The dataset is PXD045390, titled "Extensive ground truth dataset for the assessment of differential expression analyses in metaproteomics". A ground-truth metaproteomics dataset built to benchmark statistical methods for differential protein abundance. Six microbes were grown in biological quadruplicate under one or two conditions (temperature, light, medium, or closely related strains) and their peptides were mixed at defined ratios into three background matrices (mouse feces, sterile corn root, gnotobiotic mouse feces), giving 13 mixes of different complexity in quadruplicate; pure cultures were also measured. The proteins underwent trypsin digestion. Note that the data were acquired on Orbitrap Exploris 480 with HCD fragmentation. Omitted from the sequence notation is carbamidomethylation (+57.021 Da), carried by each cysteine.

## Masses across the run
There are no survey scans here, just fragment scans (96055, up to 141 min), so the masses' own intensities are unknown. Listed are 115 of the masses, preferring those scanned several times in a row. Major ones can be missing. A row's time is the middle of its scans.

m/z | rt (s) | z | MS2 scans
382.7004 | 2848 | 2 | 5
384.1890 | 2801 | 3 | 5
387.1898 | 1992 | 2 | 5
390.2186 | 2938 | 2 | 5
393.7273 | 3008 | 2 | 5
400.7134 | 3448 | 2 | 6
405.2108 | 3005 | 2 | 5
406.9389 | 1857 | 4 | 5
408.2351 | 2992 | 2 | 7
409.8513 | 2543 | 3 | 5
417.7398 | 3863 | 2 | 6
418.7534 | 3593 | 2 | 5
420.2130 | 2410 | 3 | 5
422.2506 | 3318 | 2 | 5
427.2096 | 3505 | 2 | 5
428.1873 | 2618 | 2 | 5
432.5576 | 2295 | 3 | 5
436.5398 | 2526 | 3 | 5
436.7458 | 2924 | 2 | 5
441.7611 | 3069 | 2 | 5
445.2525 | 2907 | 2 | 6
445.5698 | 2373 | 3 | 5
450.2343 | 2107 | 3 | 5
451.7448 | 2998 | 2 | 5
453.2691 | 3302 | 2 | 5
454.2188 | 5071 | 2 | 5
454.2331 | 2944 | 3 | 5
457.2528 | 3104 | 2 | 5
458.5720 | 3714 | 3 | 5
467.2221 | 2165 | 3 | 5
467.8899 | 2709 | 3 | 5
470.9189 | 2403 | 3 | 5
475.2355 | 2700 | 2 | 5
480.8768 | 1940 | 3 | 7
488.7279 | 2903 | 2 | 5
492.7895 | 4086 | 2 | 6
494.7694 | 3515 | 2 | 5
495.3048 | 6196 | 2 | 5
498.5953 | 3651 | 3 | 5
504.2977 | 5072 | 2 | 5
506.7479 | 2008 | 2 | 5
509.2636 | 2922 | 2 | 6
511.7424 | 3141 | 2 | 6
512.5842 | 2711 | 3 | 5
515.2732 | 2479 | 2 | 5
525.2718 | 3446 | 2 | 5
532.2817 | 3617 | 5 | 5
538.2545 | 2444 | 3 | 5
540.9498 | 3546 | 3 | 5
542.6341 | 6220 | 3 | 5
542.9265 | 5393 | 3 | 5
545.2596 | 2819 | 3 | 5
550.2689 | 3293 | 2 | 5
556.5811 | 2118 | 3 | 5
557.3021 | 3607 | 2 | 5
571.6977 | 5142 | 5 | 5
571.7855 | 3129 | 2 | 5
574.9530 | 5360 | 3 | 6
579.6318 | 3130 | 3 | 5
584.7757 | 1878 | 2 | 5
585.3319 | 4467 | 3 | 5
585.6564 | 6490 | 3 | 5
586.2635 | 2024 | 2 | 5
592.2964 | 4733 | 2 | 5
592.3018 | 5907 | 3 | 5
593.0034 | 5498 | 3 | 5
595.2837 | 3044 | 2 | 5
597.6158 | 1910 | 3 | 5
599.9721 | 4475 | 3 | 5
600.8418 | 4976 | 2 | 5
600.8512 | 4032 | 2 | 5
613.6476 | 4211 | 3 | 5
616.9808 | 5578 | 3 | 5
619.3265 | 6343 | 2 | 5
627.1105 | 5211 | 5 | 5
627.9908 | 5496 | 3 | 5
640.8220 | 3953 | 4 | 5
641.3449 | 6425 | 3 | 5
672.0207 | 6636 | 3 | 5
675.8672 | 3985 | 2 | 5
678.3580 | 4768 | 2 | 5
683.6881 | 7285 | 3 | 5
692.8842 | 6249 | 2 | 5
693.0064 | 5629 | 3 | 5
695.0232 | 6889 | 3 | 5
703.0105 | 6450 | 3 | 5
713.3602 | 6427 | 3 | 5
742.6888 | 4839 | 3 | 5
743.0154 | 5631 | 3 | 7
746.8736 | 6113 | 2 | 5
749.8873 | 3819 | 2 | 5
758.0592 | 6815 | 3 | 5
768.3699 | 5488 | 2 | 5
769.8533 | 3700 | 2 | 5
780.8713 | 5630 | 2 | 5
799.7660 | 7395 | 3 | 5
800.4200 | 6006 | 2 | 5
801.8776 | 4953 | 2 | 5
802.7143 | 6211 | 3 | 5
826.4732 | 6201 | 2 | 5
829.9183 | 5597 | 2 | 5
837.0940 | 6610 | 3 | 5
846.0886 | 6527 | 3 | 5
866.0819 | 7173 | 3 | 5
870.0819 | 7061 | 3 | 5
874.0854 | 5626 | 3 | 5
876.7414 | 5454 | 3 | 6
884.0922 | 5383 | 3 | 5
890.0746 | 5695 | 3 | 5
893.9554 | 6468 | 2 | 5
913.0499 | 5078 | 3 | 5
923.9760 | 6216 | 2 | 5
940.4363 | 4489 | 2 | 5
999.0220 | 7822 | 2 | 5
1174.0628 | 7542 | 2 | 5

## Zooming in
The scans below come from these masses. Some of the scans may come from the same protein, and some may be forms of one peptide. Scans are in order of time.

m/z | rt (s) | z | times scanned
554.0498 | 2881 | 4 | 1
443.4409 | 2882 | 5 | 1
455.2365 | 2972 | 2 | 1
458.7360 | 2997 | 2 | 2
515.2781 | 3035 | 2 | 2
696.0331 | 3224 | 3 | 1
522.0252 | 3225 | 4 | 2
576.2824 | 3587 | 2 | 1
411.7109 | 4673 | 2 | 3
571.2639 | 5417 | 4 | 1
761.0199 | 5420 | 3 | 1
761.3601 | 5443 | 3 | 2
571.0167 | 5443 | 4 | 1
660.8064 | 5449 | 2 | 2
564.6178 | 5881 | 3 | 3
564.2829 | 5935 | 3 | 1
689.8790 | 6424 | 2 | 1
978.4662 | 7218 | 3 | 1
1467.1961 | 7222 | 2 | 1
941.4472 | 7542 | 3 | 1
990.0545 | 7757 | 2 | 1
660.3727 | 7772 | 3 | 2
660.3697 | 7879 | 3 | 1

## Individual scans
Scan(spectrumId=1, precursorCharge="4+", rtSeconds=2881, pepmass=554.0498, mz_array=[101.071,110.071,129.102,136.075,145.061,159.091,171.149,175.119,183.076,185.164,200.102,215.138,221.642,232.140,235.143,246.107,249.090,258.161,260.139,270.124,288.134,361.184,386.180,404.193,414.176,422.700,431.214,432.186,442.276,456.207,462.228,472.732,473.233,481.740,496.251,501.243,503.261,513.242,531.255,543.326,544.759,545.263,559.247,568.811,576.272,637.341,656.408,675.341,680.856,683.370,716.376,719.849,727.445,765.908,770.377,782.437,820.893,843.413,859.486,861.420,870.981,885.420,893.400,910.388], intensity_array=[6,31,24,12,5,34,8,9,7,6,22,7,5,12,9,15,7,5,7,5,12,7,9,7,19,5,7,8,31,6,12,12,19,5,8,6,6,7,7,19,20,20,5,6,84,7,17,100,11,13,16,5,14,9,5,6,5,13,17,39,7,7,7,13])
Proposed sequence: KTDQPLVASHSNAHALTPVAR
Match confidence: firm, 99%
Assigned peaks:
m/z 675.341: b13++
m/z 442.276: y4+
m/z 110.071: imm H
m/z 473.233: b4+
m/z 543.326: y5+
m/z 656.408: y6+
m/z 716.376: y14++
m/z 727.445: y7+
m/z 683.370: b6+
m/z 680.856: y13++
m/z 175.119: y1+
m/z 765.908: y15++
m/z 496.251: b14+++
m/z 637.341: y12++
m/z 870.981: y17++
m/z 568.811: y11++
m/z 456.207: b4-NH3+
m/z 101.071: imm Q
m/z 782.437: b7+
m/z 221.642: y4++
Probable co-eluting peptide: SGTWVNTEGR [z=2] - b2+ 145.061, y2+ 232.140, b3+ 246.107, y3+ 361.184, b4+ 432.186, y4+ 462.228, b5+ 531.255, y5+ 576.272, y7+ 861.420

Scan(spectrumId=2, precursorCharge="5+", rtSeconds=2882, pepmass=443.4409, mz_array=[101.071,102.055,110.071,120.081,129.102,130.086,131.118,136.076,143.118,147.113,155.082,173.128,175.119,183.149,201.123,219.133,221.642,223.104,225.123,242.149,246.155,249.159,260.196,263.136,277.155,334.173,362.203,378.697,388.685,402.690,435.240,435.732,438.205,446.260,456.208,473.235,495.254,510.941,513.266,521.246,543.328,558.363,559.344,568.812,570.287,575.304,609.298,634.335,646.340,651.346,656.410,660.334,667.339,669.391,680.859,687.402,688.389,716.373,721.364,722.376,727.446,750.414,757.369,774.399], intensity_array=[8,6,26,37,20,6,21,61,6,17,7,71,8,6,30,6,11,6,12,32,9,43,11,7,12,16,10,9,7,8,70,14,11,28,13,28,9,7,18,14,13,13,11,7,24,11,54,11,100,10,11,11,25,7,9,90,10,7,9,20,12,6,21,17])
The same neutral mass as scan 1, in a different charge state and at about the same time. Recurring here: that scan's y1+, y4++, y5+, y6+, y7+, y11++, y13++ and y14++.
Proposed sequence: KTDQPLVASHSNAHALTPVAR
Match confidence: good, 90%
Assigned peaks:
m/z 473.235: b4+
m/z 110.071: imm H
m/z 570.287: b5+
m/z 543.328: y5+
m/z 456.208: b4-NH3+
m/z 727.446: y7+
m/z 656.410: y6+
m/z 221.642: y4++
m/z 246.155: y2+
m/z 680.859: y13++
m/z 175.119: y1+
m/z 101.071: imm Q
m/z 716.373: y14++
m/z 510.941: y15+++
m/z 568.812: y11++

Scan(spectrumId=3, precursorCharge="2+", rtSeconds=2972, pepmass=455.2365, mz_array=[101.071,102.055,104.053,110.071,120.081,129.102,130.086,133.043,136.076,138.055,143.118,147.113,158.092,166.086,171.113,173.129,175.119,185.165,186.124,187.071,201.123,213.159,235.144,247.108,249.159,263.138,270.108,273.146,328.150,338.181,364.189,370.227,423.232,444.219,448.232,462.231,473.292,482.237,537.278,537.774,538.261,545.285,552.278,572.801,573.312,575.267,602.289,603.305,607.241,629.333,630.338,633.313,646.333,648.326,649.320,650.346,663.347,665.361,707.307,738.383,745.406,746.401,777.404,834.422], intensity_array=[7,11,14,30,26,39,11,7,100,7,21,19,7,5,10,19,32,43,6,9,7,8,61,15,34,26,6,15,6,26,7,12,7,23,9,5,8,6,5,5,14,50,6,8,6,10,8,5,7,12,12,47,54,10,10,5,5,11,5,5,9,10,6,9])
Proposed sequence: YVTPMAAR at M+1
Match confidence: firm, 98%
Assigned peaks:
m/z 136.076: imm Y
m/z 235.144: a2+
m/z 646.333: y6+
m/z 545.285: y5+
m/z 175.119: y1+
m/z 263.138: b2+
m/z 273.146: y5++
m/z 104.053: imm M
m/z 745.406: y7+
m/z 448.232: y4+
m/z 158.092: y1-NH3+
m/z 364.189: b3+

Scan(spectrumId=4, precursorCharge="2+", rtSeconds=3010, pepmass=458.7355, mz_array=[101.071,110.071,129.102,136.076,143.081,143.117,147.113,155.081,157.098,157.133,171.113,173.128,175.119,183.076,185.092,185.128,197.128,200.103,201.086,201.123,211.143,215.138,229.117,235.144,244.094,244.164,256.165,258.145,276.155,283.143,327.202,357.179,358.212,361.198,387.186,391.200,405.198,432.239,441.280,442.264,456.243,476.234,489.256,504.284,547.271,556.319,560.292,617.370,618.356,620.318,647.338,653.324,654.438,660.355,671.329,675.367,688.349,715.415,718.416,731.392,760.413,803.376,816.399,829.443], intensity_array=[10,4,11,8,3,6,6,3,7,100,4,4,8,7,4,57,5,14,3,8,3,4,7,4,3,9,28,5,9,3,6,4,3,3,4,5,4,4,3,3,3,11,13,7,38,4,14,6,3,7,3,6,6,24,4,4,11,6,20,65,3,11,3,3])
Proposed sequence: LDQAGAWR
Match confidence: good, 90%
Assigned peaks:
m/z 560.292: y5+
m/z 489.256: y4+
m/z 803.376: y7+
m/z 688.349: y6+
m/z 101.071: imm Q
m/z 175.119: y1+
m/z 201.123: a2+
m/z 229.117: b2+
m/z 671.329: y6-NH3+
m/z 357.179: b3+
m/z 432.239: y3+
m/z 361.198: y2+
Probable co-eluting peptide: AQTLLM(ox)PK [z=2] - y1+ 147.113, b2+ 200.103, y2+ 244.164, y3+ 391.200, y4+ 504.284, y5+ 617.370, y6+ 718.416

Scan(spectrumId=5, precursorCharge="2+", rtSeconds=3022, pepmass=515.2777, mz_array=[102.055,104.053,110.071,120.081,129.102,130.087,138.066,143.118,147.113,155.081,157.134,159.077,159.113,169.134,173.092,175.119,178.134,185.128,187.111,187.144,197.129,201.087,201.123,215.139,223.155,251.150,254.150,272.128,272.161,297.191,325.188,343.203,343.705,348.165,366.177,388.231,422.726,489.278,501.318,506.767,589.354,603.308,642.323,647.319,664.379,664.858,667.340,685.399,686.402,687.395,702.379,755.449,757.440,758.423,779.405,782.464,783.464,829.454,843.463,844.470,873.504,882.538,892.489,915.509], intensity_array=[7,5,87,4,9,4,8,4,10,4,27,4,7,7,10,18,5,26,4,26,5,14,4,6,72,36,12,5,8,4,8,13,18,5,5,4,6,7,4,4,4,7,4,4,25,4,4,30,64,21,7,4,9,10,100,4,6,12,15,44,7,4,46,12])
Proposed sequence: HIDYLVNR
Match confidence: firm, 99%
Assigned peaks:
m/z 779.405: y6+
m/z 110.071: imm H
m/z 223.155: a2+
m/z 892.489: y7+
m/z 251.150: b2+
m/z 664.379: y5+
m/z 175.119: y1+
m/z 366.177: b3+
m/z 348.165: b3-H2O+
m/z 501.318: y4+
m/z 388.231: y3+
m/z 642.323: b5+
m/z 506.767: precursor-NH3++

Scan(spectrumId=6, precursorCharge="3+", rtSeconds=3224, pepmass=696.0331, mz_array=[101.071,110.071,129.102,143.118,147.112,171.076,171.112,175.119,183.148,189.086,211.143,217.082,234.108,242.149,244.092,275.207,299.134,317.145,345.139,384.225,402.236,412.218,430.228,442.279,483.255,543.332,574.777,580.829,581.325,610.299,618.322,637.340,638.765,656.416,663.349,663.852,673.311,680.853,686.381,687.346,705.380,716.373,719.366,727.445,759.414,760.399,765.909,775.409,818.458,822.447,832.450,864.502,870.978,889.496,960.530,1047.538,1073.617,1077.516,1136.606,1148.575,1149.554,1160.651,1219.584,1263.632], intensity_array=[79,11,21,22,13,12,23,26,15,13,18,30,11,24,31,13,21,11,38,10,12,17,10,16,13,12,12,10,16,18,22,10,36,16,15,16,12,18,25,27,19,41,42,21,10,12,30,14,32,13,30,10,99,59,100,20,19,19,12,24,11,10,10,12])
Proposed sequence: TDQPLVASHSNAHALTPVAR at M+1
Match confidence: firm, 99%
Assigned peaks:
m/z 870.978: y17++
m/z 101.071: imm Q
m/z 716.373: y14++
m/z 345.139: b3+
m/z 765.909: y15++
m/z 217.082: b2+
m/z 175.119: y1+
m/z 727.445: y7+
m/z 680.853: y13++
m/z 442.279: y4+
m/z 822.447: y16++
m/z 189.086: a2+
m/z 1136.606: y11+
m/z 317.145: a3+
m/z 110.071: imm H
m/z 864.502: y8+
m/z 637.340: y12++

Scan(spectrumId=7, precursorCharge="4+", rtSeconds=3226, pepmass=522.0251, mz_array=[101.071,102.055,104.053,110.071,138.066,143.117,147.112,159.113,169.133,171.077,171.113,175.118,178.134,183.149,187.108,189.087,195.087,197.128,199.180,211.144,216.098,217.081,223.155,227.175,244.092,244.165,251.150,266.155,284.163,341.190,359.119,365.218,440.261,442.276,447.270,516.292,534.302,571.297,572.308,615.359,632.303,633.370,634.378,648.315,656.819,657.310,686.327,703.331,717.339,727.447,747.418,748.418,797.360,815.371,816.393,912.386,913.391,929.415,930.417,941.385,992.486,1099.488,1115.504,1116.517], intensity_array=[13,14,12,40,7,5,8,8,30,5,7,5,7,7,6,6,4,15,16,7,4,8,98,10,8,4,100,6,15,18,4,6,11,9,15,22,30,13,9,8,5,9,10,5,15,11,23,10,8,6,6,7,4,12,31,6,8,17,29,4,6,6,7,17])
Relative to scan 1, this peptide measures about 128.10 Da lighter. Recurring here: scan 1's y1+, y4+ and y7+.
Proposed sequence: TDQPLVASHSNAHALTPVAR
Match confidence: tentative, 60%
Next best: something unlisted (tentative, 40%)
Assigned peaks:
m/z 110.071: imm H
m/z 516.292: y10-H2O++
m/z 101.071: imm Q
m/z 442.276: y4+
m/z 217.081: b2+
m/z 189.087: a2+
m/z 727.447: y7+
m/z 175.118: y1+
Probable co-eluting peptide: HIPVSVNEDMVGHK [z=3] - y1+ 147.112, b2+ 251.150, y3+ 341.190, y4+ 440.261, b4+ 447.270, b5+ 534.302, b6+ 633.370, y6+ 686.327, b7+ 747.418, y7+ 815.371, y8+ 929.415

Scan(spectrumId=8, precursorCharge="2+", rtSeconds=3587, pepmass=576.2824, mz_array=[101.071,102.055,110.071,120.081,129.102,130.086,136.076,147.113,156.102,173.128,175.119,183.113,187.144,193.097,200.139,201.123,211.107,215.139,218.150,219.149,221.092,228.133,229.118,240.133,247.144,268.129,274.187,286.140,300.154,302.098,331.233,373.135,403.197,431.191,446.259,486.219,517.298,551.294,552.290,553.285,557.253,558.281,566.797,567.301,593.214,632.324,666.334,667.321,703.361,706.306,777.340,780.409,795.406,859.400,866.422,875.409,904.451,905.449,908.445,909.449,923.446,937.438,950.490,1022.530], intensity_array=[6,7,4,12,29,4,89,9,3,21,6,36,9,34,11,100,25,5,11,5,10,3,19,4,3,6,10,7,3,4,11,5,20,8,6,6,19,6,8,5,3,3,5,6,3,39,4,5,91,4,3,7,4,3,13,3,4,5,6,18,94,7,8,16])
Proposed sequence: EVGYADADLAK
Match confidence: firm, 99%
Assigned peaks:
m/z 201.123: a2+
m/z 923.446: y9+
m/z 703.361: y7+
m/z 136.076: imm Y
m/z 632.324: y6+
m/z 193.097: internal GY-CO
m/z 129.102: y1-H2O+
m/z 211.107: b2-H2O+
m/z 517.298: y5+
m/z 229.118: b2+
m/z 866.422: y8+
m/z 218.150: y2+
m/z 200.139: y2-H2O+
m/z 331.233: y3+
m/z 221.092: internal GY
m/z 147.113: y1+
m/z 431.191: b4-H2O+
m/z 286.140: b3+
m/z 102.055: a1+
m/z 446.259: y4+
m/z 268.129: b3-H2O+
m/z 373.135: internal ADAD
m/z 302.098: internal DAD
m/z 130.086: y1-NH3+
m/z 706.306: b7+
m/z 300.154: internal ADL

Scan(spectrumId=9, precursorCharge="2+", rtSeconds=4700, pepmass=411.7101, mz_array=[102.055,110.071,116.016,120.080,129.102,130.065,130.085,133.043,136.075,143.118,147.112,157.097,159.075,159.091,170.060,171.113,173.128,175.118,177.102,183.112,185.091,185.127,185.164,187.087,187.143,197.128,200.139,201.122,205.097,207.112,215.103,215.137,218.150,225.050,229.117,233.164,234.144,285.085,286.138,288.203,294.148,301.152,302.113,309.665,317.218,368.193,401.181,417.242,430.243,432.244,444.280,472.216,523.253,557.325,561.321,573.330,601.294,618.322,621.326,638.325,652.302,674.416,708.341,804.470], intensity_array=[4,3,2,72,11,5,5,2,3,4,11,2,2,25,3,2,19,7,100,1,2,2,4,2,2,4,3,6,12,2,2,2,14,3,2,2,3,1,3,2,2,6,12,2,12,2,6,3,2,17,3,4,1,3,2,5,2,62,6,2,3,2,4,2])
Proposed sequence: GFWDVAK
Match confidence: firm, 99%
Assigned peaks:
m/z 177.102: a2+
m/z 120.080: imm F
m/z 618.322: y5+
m/z 159.091: imm W
m/z 432.244: y4+
m/z 218.150: y2+
m/z 302.113: internal WD
m/z 317.218: y3+
m/z 205.097: b2+
m/z 129.102: y1-H2O+
m/z 147.112: y1+
m/z 401.181: internal WDV
m/z 201.122: y2-NH3+
m/z 301.152: y5-NH3++
m/z 130.085: y1-NH3+
m/z 143.118: internal VA-CO
m/z 472.216: internal WDVA
m/z 286.138: internal DVA
m/z 200.139: y2-H2O+
m/z 601.294: y5-NH3+
m/z 171.113: internal VA
m/z 187.087: b2-H2O+
m/z 215.103: internal DV
m/z 309.665: y5++

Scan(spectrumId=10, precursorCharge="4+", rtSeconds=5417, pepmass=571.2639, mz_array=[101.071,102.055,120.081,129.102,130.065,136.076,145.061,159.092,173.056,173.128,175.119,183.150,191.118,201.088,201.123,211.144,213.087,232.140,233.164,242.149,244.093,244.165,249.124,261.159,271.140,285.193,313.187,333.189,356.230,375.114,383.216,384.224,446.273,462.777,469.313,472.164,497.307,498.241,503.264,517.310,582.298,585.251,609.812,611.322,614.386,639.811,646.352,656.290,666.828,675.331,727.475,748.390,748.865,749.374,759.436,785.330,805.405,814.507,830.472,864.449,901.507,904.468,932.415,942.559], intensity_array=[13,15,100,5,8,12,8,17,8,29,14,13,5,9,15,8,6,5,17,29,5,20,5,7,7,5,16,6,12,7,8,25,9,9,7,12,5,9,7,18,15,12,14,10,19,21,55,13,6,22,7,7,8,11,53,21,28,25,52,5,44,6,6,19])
Proposed sequence: DGSDPIAEFADGTTVGHIDAHR at M+1
Match confidence: good, 90%
Assigned peaks:
m/z 120.081: imm F
m/z 805.405: y7+
m/z 675.331: y13++
m/z 785.330: b8+
m/z 639.811: y12++
m/z 582.298: y11++
m/z 102.055: imm E
m/z 175.119: y1+
m/z 656.290: b7+
m/z 585.251: b6+
m/z 472.164: b5+
m/z 749.374: y14++ M+1
m/z 611.322: y5+
m/z 498.241: y4+
m/z 383.216: y3+
m/z 173.056: b2+
m/z 748.865: y14++
m/z 145.061: a2+
m/z 748.390: y6+
m/z 503.264: y9++
m/z 375.114: b4+
m/z 904.468: y8+
m/z 244.093: internal ADG

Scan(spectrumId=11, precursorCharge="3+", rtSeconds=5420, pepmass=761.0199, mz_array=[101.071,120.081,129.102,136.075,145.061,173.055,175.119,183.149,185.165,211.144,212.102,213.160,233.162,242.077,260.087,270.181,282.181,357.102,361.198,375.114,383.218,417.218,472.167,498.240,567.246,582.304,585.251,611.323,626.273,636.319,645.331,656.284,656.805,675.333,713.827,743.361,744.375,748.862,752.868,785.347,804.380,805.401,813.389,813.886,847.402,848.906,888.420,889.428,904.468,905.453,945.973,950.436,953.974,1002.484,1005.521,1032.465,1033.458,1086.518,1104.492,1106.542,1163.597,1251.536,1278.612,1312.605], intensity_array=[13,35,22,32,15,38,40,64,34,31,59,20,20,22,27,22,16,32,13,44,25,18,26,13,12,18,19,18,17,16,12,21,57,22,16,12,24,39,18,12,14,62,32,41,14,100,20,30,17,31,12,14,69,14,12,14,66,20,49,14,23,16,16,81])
Proposed sequence: DGSDPIAEFADGTTVGHIDAHR
Match confidence: firm, 99%
Assigned peaks:
m/z 848.906: y16++
m/z 953.974: y18++
m/z 183.149: internal PI-CO
m/z 805.401: y7+
m/z 375.114: b4+
m/z 813.886: y15++ M+1
m/z 175.119: y1+
m/z 748.862: y14++
m/z 173.055: b2+
m/z 120.081: imm F
m/z 357.102: b4-H2O+
m/z 813.389: y15++
m/z 211.144: internal PI
m/z 905.453: y17++
m/z 260.087: b3+
m/z 472.167: b5+
m/z 383.218: y3+
m/z 1163.597: y11+
m/z 675.333: y13++
m/z 242.077: b3-H2O+
m/z 656.284: b7+
m/z 585.251: b6+
m/z 582.304: y11++
m/z 611.323: y5+
m/z 904.468: y8+
m/z 1278.612: y12+
m/z 282.181: internal PIA
m/z 145.061: a2+
m/z 804.380: y15-H2O++
m/z 1002.484: y19-H2O++
m/z 498.240: y4+
m/z 567.246: b6-H2O+
m/z 1005.521: y9+

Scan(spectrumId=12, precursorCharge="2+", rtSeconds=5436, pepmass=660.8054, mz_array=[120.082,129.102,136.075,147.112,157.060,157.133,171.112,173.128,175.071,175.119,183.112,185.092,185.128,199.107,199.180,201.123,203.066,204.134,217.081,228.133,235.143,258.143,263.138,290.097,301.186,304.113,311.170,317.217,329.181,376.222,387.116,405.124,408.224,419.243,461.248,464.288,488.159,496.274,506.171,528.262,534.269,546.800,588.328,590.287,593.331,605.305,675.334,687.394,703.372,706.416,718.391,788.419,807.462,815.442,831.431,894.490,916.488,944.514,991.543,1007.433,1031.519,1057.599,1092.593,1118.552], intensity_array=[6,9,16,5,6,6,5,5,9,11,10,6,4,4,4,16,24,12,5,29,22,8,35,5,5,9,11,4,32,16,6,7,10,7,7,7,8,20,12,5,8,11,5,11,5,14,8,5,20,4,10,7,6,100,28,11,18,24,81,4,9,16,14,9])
Proposed sequence: SDSDTPLADMIR
Match confidence: firm, 99%
Assigned peaks:
m/z 815.442: y7+
m/z 203.066: b2+
m/z 916.488: y8+
m/z 605.305: y5+
m/z 506.171: b5+
m/z 175.119: y1+
m/z 408.224: y7++
m/z 718.391: y6+
m/z 304.113: internal SDT
m/z 175.071: a2+
m/z 1118.552: y10+
m/z 1031.519: y9+
m/z 488.159: b5-H2O+
m/z 534.269: y4+
m/z 419.243: y3+
m/z 405.124: b4+
m/z 387.116: b4-H2O+
m/z 290.097: b3+
Probable co-eluting peptide: AGVTPSTLEFIGK [z=2] - y1+ 147.112, y2+ 204.134, b3+ 228.133, y3+ 317.217, b4+ 329.181, y4+ 464.288, y5+ 593.331, y6+ 706.416, y7+ 807.462, y8+ 894.490, y9+ 991.543, y10+ 1092.593

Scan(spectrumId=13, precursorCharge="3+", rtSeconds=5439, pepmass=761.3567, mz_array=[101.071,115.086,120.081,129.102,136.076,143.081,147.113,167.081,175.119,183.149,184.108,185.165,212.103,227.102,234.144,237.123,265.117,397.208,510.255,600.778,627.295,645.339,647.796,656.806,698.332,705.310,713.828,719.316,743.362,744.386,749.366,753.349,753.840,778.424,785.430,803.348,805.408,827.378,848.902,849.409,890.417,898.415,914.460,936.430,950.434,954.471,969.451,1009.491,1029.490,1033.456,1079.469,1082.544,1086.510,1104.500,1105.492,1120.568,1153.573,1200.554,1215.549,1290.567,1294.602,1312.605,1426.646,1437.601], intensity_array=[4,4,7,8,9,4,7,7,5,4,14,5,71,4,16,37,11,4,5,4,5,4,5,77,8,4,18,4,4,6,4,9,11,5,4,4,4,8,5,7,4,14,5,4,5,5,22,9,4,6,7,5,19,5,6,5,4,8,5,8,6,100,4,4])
Proposed sequence: DGSDPIAEFADGTTVGHIDAHR at M+1
Match confidence: tentative, 50%
Next best: something unlisted (tentative, 50%)
Assigned peaks:
m/z 849.409: y16++ M+1
m/z 120.081: imm F
m/z 848.902: y16++
m/z 175.119: y1+
m/z 805.408: y7+

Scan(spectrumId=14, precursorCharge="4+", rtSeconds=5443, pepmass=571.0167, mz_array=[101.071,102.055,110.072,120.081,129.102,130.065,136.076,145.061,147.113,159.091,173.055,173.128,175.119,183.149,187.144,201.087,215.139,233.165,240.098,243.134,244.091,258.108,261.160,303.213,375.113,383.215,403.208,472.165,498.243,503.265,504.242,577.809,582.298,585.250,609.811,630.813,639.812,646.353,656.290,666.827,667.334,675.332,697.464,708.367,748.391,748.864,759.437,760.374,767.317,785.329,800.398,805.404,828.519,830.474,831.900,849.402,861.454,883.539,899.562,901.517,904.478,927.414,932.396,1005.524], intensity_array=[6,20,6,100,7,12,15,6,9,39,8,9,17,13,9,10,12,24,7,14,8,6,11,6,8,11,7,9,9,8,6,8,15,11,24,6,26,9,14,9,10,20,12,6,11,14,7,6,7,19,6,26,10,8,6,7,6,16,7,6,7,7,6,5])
The same neutral mass as scan 11, at another charge and at about the same time. Shared peaks include that scan's y3+, y4+, y7+, y8+, y9+, y11++, y13++ and y14++.
Proposed sequence: DGSDPIAEFADGTTVGHIDAHR
Match confidence: firm, 99%
Assigned peaks:
m/z 120.081: imm F
m/z 639.812: y12++
m/z 805.404: y7+
m/z 102.055: imm E
m/z 675.332: y13++
m/z 785.329: b8+
m/z 175.119: y1+
m/z 582.298: y11++
m/z 656.290: b7+
m/z 748.864: y14++
m/z 585.250: b6+
m/z 748.391: y6+
m/z 383.215: y3+
m/z 201.087: internal AE
m/z 472.165: b5+
m/z 498.243: y4+
m/z 375.113: b4+
m/z 503.265: y9++
m/z 173.055: b2+
m/z 244.091: internal ADG
m/z 767.317: b8-H2O+
m/z 403.208: y7++
m/z 904.478: y8+
m/z 932.396: b9+
m/z 110.072: imm H
m/z 145.061: a2+
m/z 630.813: y12-H2O++
m/z 1005.524: y9+

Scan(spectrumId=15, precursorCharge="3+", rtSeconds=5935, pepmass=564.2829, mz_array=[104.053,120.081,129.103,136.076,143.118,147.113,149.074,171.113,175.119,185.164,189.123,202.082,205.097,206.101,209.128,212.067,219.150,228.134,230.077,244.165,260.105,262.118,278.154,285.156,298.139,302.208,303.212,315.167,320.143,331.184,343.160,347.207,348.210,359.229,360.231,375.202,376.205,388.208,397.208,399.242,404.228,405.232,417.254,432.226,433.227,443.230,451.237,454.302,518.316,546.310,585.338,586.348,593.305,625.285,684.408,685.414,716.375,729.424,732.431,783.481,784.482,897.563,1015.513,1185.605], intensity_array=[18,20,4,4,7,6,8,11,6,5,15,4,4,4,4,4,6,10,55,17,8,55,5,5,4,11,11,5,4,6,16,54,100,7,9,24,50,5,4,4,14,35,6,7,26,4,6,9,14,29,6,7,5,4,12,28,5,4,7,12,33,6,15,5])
Proposed sequence: MQFVFDGHNDVLLR
Match confidence: good, 90%
Assigned peaks:
m/z 120.081: imm F
m/z 104.053: imm M
m/z 260.105: b2+
m/z 175.119: y1+
m/z 1185.605: y10+
m/z 716.375: y12++
m/z 593.305: y10++
m/z 729.424: y6+
Probable co-eluting peptide: DNIVVMPLPK [z=2] - y1+ 147.113, b2+ 230.077, y2+ 244.165, b3+ 343.160, y4+ 454.302, y6+ 684.408, y7+ 783.481

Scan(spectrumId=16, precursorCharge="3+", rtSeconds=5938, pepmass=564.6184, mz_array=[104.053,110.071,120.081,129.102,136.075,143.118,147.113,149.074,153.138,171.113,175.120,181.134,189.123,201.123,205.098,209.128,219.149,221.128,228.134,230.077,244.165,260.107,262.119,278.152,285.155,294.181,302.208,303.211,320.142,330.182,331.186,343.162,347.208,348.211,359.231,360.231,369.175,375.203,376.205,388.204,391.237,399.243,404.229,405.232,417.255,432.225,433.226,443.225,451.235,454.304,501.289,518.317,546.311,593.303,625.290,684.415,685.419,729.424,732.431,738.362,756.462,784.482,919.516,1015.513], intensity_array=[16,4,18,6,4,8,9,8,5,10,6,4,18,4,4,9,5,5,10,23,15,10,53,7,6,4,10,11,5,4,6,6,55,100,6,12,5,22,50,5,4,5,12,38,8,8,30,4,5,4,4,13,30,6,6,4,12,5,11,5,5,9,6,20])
Proposed sequence: MQFVFDGHNDVLLR at M+1
Match confidence: tentative, 40%
Next best: something unlisted (tentative, 60%)
Assigned peaks:
m/z 120.081: imm F
m/z 104.053: imm M
m/z 260.107: b2+
m/z 593.303: y10++
m/z 175.120: y1+
m/z 729.424: y6+
m/z 110.071: imm H

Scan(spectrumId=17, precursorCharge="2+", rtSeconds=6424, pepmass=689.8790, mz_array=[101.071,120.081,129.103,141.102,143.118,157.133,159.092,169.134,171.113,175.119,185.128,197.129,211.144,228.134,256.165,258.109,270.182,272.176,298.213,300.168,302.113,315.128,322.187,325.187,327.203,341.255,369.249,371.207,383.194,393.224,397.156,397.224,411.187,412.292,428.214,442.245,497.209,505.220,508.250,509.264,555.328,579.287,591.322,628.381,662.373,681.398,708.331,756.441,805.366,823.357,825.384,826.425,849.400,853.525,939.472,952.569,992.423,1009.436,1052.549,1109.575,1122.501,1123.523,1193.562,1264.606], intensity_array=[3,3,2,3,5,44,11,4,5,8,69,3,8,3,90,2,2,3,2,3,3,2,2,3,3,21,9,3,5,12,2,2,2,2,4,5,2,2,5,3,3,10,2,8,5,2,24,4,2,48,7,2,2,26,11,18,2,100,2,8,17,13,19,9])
Proposed sequence: GLVGINYATAMLR
Match confidence: good, 90%
Assigned peaks:
m/z 939.472: y8+
m/z 1109.575: y10+
m/z 175.119: y1+
m/z 171.113: b2+
m/z 143.118: a2+
m/z 662.373: y6+
m/z 327.203: b4+
m/z 270.182: b3+
m/z 1052.549: y9+
m/z 591.322: y5+
Probable co-eluting peptide: IAAIWDEADAFR [z=2] - b2+ 185.128, b3+ 256.165, y2+ 322.187, b4+ 369.249, y3+ 393.224, y4+ 508.250, b5+ 555.328, y5+ 579.287, y6+ 708.331, y7+ 823.357, y8+ 1009.436, y10+ 1193.562

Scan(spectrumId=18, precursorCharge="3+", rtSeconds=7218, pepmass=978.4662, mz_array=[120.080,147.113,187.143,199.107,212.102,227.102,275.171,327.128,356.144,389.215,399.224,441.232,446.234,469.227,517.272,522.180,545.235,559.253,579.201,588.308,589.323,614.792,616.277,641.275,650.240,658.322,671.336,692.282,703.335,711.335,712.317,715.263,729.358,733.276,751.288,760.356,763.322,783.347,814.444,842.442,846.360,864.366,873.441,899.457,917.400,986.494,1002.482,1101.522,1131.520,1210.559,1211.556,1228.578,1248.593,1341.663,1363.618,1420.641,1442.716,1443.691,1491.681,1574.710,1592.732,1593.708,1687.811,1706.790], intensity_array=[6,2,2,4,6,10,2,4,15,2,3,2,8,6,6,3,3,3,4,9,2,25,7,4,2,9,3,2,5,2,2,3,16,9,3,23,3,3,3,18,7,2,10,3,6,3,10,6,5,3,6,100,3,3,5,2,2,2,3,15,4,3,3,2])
Proposed sequence: IGIDCVALGSDFDGATIPEEIGDAAGNQK
Match confidence: firm, 99%
Assigned peaks:
m/z 1228.578: y12+
m/z 614.792: y12++
m/z 760.356: y8+
m/z 842.442: b8+
m/z 729.358: b7+
m/z 1574.710: b16-H2O+
m/z 356.144: internal PEE
m/z 1002.482: y10+
m/z 873.441: y9+
m/z 227.102: internal PE
m/z 588.308: y6+
m/z 658.322: b6+
m/z 446.234: y4+
m/z 1211.556: y12-NH3+
m/z 517.272: y5+
m/z 1101.522: b11+
m/z 120.080: imm F
m/z 469.227: internal IPEE
m/z 1131.520: y11+
m/z 1363.618: b13+
m/z 703.335: y7+
m/z 641.275: internal PEEIGD
m/z 199.107: internal PE-CO
m/z 1592.732: b16+
m/z 559.253: b5+
m/z 1210.559: y12-H2O+
m/z 671.336: y13++
m/z 899.457: b9+
m/z 1341.663: y13+
m/z 814.444: a8+
m/z 986.494: b10+
m/z 1248.593: b12+
m/z 399.224: b4+
m/z 1491.681: b15+
m/z 1687.811: b17-H2O+
m/z 441.232: internal TIPE
m/z 1420.641: b14+
m/z 1442.716: y14+
m/z 389.215: y3+
m/z 275.171: y2+
m/z 147.113: y1+

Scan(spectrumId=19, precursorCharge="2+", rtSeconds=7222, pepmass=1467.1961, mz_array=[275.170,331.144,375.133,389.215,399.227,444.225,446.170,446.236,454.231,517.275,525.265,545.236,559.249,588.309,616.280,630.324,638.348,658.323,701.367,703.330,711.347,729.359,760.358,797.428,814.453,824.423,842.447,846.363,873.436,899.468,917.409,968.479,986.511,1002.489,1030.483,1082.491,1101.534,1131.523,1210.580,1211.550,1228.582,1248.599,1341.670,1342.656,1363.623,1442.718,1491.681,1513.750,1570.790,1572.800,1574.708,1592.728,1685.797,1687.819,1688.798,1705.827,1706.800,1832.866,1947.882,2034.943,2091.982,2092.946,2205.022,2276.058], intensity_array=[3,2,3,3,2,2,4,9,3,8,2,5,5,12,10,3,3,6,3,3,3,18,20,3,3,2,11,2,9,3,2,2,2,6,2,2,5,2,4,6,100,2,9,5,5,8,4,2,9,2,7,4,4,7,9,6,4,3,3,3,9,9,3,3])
The same neutral mass as scan 18, in a different charge state and at about the same time. Recurring here: scan 18's y7+, y8+, y9+, y10+, y11+, y12+, y13+ and y14+.
Proposed sequence: IGIDCVALGSDFDGATIPEEIGDAAGNQK
Match confidence: firm, 99%
Assigned peaks:
m/z 1228.582: y12+
m/z 760.358: y8+
m/z 729.359: b7+
m/z 588.309: y6+
m/z 842.447: b8+
m/z 1341.670: y13+
m/z 446.236: y4+
m/z 873.436: y9+
m/z 1570.790: y16+
m/z 2091.982: y21+
m/z 1442.718: y14+
m/z 517.275: y5+
m/z 1687.819: b17-H2O+
m/z 1574.708: b16-H2O+
m/z 658.323: b6+
m/z 1211.550: y12-NH3+
m/z 1002.489: y10+
m/z 1705.827: b17+
m/z 559.249: b5+
m/z 1363.623: b13+
m/z 1101.534: b11+
m/z 446.170: internal GIDC
m/z 1592.728: b16+
m/z 1210.580: y12-H2O+
m/z 1685.797: y17+
m/z 1491.681: b15+
m/z 703.330: y7+
m/z 814.453: a8+
m/z 2034.943: y20+
m/z 2205.022: y22+
m/z 899.468: b9+
m/z 1832.866: y18+
m/z 375.133: internal DCV
m/z 389.215: y3+
m/z 701.367: a7+
m/z 275.170: y2+
m/z 2276.058: y23+
m/z 1947.882: y19+
m/z 711.347: b7-H2O+
m/z 968.479: b10-H2O+
m/z 399.227: b4+
m/z 986.511: b10+
m/z 444.225: internal CVAL
m/z 1513.750: y15+
m/z 824.423: b8-H2O+
m/z 1248.599: b12+
m/z 1131.523: y11+
m/z 331.144: internal CVA

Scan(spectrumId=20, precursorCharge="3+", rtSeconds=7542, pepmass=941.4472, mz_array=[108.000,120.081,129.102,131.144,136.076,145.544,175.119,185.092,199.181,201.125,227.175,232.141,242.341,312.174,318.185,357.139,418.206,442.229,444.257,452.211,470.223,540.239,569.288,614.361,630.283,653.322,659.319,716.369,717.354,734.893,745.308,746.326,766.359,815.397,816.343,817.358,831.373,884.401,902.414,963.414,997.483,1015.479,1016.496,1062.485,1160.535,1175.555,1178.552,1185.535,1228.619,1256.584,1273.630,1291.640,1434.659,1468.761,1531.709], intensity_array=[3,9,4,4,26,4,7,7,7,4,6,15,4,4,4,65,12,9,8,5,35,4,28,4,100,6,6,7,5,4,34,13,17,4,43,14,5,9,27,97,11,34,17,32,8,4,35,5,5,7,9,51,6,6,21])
Proposed sequence: EGGLSGGLCAIYIPSGDLVFADPDADGR
Match confidence: tentative, 50%
Next best: EGGLSGGICAIYIPSGDLVFADPDADGR (tentative, 50%)
The sequence fits with Ile and with Leu.
Assigned peaks, taking the likeliest candidate:
m/z 630.283: y6+
m/z 963.414: y9+
m/z 357.139: internal PSGD
m/z 1291.640: b13+
m/z 816.343: y8+
m/z 1178.552: b12+
m/z 470.223: internal PSGDL
m/z 1015.479: b11+
m/z 745.308: y7+
m/z 1062.485: y10+
m/z 902.414: b10+
m/z 136.076: imm Y
m/z 1531.709: y15+
m/z 766.359: y15++
m/z 232.141: y2+
m/z 418.206: y4+
m/z 997.483: b11-H2O+
m/z 120.081: imm F
m/z 884.401: b10-H2O+
m/z 1273.630: b13-H2O+
m/z 1160.535: b12-H2O+
m/z 185.092: internal PS
m/z 175.119: y1+
m/z 1434.659: y14+
m/z 653.322: b8-H2O+
m/z 831.373: b9+
m/z 1175.555: y11+
m/z 201.125: internal LS
m/z 540.239: b7-H2O+

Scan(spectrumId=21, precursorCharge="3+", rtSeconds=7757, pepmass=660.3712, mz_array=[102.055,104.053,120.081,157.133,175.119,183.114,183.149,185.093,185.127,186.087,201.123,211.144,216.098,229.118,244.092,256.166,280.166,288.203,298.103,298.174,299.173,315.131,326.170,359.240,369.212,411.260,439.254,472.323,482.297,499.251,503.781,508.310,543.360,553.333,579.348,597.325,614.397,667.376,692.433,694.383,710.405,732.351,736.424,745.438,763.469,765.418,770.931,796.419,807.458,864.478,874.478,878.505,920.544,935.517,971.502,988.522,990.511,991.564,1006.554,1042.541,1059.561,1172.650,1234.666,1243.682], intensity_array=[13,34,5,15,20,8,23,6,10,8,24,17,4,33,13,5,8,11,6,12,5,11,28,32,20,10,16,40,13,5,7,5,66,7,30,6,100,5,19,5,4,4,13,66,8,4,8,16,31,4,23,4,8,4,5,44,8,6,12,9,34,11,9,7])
Proposed sequence: LDPLPSLAIANEMAAIALR
Match confidence: firm, 99%
Assigned peaks:
m/z 614.397: y6+
m/z 543.360: y5+
m/z 745.438: y7+
m/z 988.522: y9+
m/z 472.323: y4+
m/z 104.053: imm M
m/z 1059.561: y10+
m/z 229.118: b2+
m/z 359.240: y3+
m/z 807.458: b8+
m/z 579.348: internal PLPSLA
m/z 326.170: b3+
m/z 201.123: a2+
m/z 183.149: internal PL-CO
m/z 874.478: y8+
m/z 175.119: y1+
m/z 369.212: internal PSLA
m/z 211.144: internal PL
m/z 439.254: b4+
m/z 157.133: internal LA-CO
m/z 102.055: imm E
m/z 482.297: internal PSLAI
m/z 244.092: internal NE
m/z 736.424: b7+
m/z 298.174: a3+
m/z 288.203: y2+
m/z 315.131: internal ANE
m/z 1172.650: y11+
m/z 185.127: internal LA
m/z 411.260: a4+
m/z 1234.666: b12+
m/z 1042.541: y10-NH3+
m/z 770.931: y15++
m/z 186.087: internal AN
m/z 920.544: b9+
m/z 1243.682: y12+
m/z 553.333: internal PSLAIA
m/z 185.093: internal PS
m/z 299.173: internal IAN
m/z 971.502: y9-NH3+
m/z 508.310: internal PLPSL
m/z 256.166: internal AIA
m/z 216.098: internal NE-CO

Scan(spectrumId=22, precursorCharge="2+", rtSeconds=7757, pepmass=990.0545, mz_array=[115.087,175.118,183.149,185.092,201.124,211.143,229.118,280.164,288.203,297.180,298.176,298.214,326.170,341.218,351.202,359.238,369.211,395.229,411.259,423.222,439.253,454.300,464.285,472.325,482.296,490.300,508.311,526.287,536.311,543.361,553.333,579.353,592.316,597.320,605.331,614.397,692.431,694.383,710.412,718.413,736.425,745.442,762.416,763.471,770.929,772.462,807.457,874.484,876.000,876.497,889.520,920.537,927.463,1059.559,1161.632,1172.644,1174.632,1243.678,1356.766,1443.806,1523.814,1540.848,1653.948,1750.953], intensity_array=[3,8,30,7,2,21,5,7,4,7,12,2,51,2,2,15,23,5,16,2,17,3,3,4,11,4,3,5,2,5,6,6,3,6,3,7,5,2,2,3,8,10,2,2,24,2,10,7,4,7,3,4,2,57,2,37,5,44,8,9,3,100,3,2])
Same neutral mass as scan 21, in a different charge state and at about the same time. Recurring here: that scan's y5+, y6+, y7+, y8+, y10+, y11+, y12+ and y15++.
Proposed sequence: LDPLPSLAIANEMAAIALR
Match confidence: firm, 99%
Assigned peaks:
m/z 1540.848: y15+
m/z 1059.559: y10+
m/z 326.170: b3+
m/z 1243.678: y12+
m/z 1172.644: y11+
m/z 183.149: internal PL-CO
m/z 770.929: y15++
m/z 369.211: internal PSLA
m/z 211.143: internal PL
m/z 439.253: b4+
m/z 411.259: a4+
m/z 359.238: y3+
m/z 298.176: a3+
m/z 482.296: internal PSLAI
m/z 745.442: y7+
m/z 807.457: b8+
m/z 1443.806: y14+
m/z 736.425: b7+
m/z 1356.766: y13+
m/z 175.118: y1+
m/z 876.497: y17++ M+1
m/z 874.484: y8+
m/z 185.092: internal PS
m/z 614.397: y6+
m/z 579.353: internal PLPSLA
m/z 553.333: internal PSLAIA
m/z 229.118: b2+
m/z 543.361: y5+
m/z 395.229: internal PLPS
m/z 472.325: y4+
m/z 288.203: y2+
m/z 876.000: y17++
m/z 920.537: b9+
m/z 508.311: a5+
m/z 718.413: b7-H2O+
m/z 1653.948: y16+
m/z 1523.814: y15-NH3+
m/z 605.331: b6-H2O+
m/z 762.416: y15-NH3++
m/z 423.222: internal DPLP
m/z 201.124: a2+
m/z 536.311: b5+
m/z 298.214: internal LAI

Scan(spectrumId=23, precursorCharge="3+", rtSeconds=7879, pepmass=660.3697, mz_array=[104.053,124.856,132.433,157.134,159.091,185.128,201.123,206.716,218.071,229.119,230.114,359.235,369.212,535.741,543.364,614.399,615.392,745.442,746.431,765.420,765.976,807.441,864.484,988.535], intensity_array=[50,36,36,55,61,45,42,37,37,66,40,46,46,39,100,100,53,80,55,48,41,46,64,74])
Same precursor as scan 21, but 2 min later. The peaks in common include that scan's b2+, y3+, y5+, y6+, y7+ and y9+.
Proposed sequence: LDPLPSLAIANEMAAIALR
Match confidence: good, 90%
Assigned peaks:
m/z 543.364: y5+
m/z 614.399: y6+
m/z 745.442: y7+
m/z 988.535: y9+
m/z 229.119: b2+
m/z 157.134: internal LA-CO
m/z 104.053: imm M
m/z 369.212: internal PSLA
m/z 359.235: y3+
m/z 185.128: internal LA
m/z 201.123: a2+

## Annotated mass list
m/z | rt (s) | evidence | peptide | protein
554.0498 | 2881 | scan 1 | KTDQPLVASHSNAHALTPVAR | Dipeptidase (Q1MAA4)
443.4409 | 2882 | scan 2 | KTDQPLVASHSNAHALTPVAR | Dipeptidase (Q1MAA4)
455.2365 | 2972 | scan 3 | YVTPMAAR at M+1 | Dipeptidase (Q1MAA4)
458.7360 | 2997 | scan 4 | LDQAGAWR | Dipeptidase (Q1MAA4)
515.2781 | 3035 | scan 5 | HIDYLVNR | Dipeptidase (Q1MAA4)
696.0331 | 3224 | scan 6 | TDQPLVASHSNAHALTPVAR at M+1 | Dipeptidase (Q1MAA4)
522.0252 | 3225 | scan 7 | TDQPLVASHSNAHALTPVAR (uncertain) | Dipeptidase (Q1MAA4), if the peptide is right
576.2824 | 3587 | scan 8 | EVGYADADLAK | Dipeptidase (Q1MAA4)
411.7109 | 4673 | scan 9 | GFWDVAK | Dipeptidase (Q1MAA4)
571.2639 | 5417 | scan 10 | DGSDPIAEFADGTTVGHIDAHR at M+1 | Dipeptidase (Q1MAA4)
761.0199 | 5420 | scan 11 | DGSDPIAEFADGTTVGHIDAHR | Dipeptidase (Q1MAA4)
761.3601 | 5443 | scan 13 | DGSDPIAEFADGTTVGHIDAHR at M+1 (only a guess) | Dipeptidase (Q1MAA4), if the peptide is right
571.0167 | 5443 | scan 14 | DGSDPIAEFADGTTVGHIDAHR | Dipeptidase (Q1MAA4)
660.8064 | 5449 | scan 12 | SDSDTPLADMIR | Dipeptidase (Q1MAA4)
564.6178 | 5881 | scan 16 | MQFVFDGHNDVLLR at M+1 (only a guess) | Dipeptidase (Q1MAA4), if the peptide is right
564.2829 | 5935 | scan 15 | MQFVFDGHNDVLLR | Dipeptidase (Q1MAA4)
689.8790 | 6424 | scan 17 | GLVGINYATAMLR | Dipeptidase (Q1MAA4)
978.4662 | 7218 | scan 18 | IGIDCVALGSDFDGATIPEEIGDAAGNQK | Dipeptidase (Q1MAA4)
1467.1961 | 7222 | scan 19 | IGIDCVALGSDFDGATIPEEIGDAAGNQK | Dipeptidase (Q1MAA4)
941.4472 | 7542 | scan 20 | EGGLSGGLCAIYIPSGDLVFADPDADGR (I or L uncertain) | Dipeptidase (Q1MAA4)
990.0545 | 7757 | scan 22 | LDPLPSLAIANEMAAIALR | Dipeptidase (Q1MAA4)
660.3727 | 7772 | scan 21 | LDPLPSLAIANEMAAIALR | Dipeptidase (Q1MAA4)
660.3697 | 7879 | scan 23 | LDPLPSLAIANEMAAIALR | Dipeptidase (Q1MAA4)

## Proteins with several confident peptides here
- Scans 1, 2, 3, 4, 5, 6, 8, 9, 10, 11, 12, 14, 15, 17, 18, 19, 20, 21, 22 and 23: 14 peptides of Dipeptidase (RL4652, Q1MAA4, Rhizobium johnstonii). These scans cover residues 1-14, 21-42, 45-107, 209-236, 251-263, 268-316 and 323-333 of its 352 residues. Scans 7, 13 and 16 may belong here too.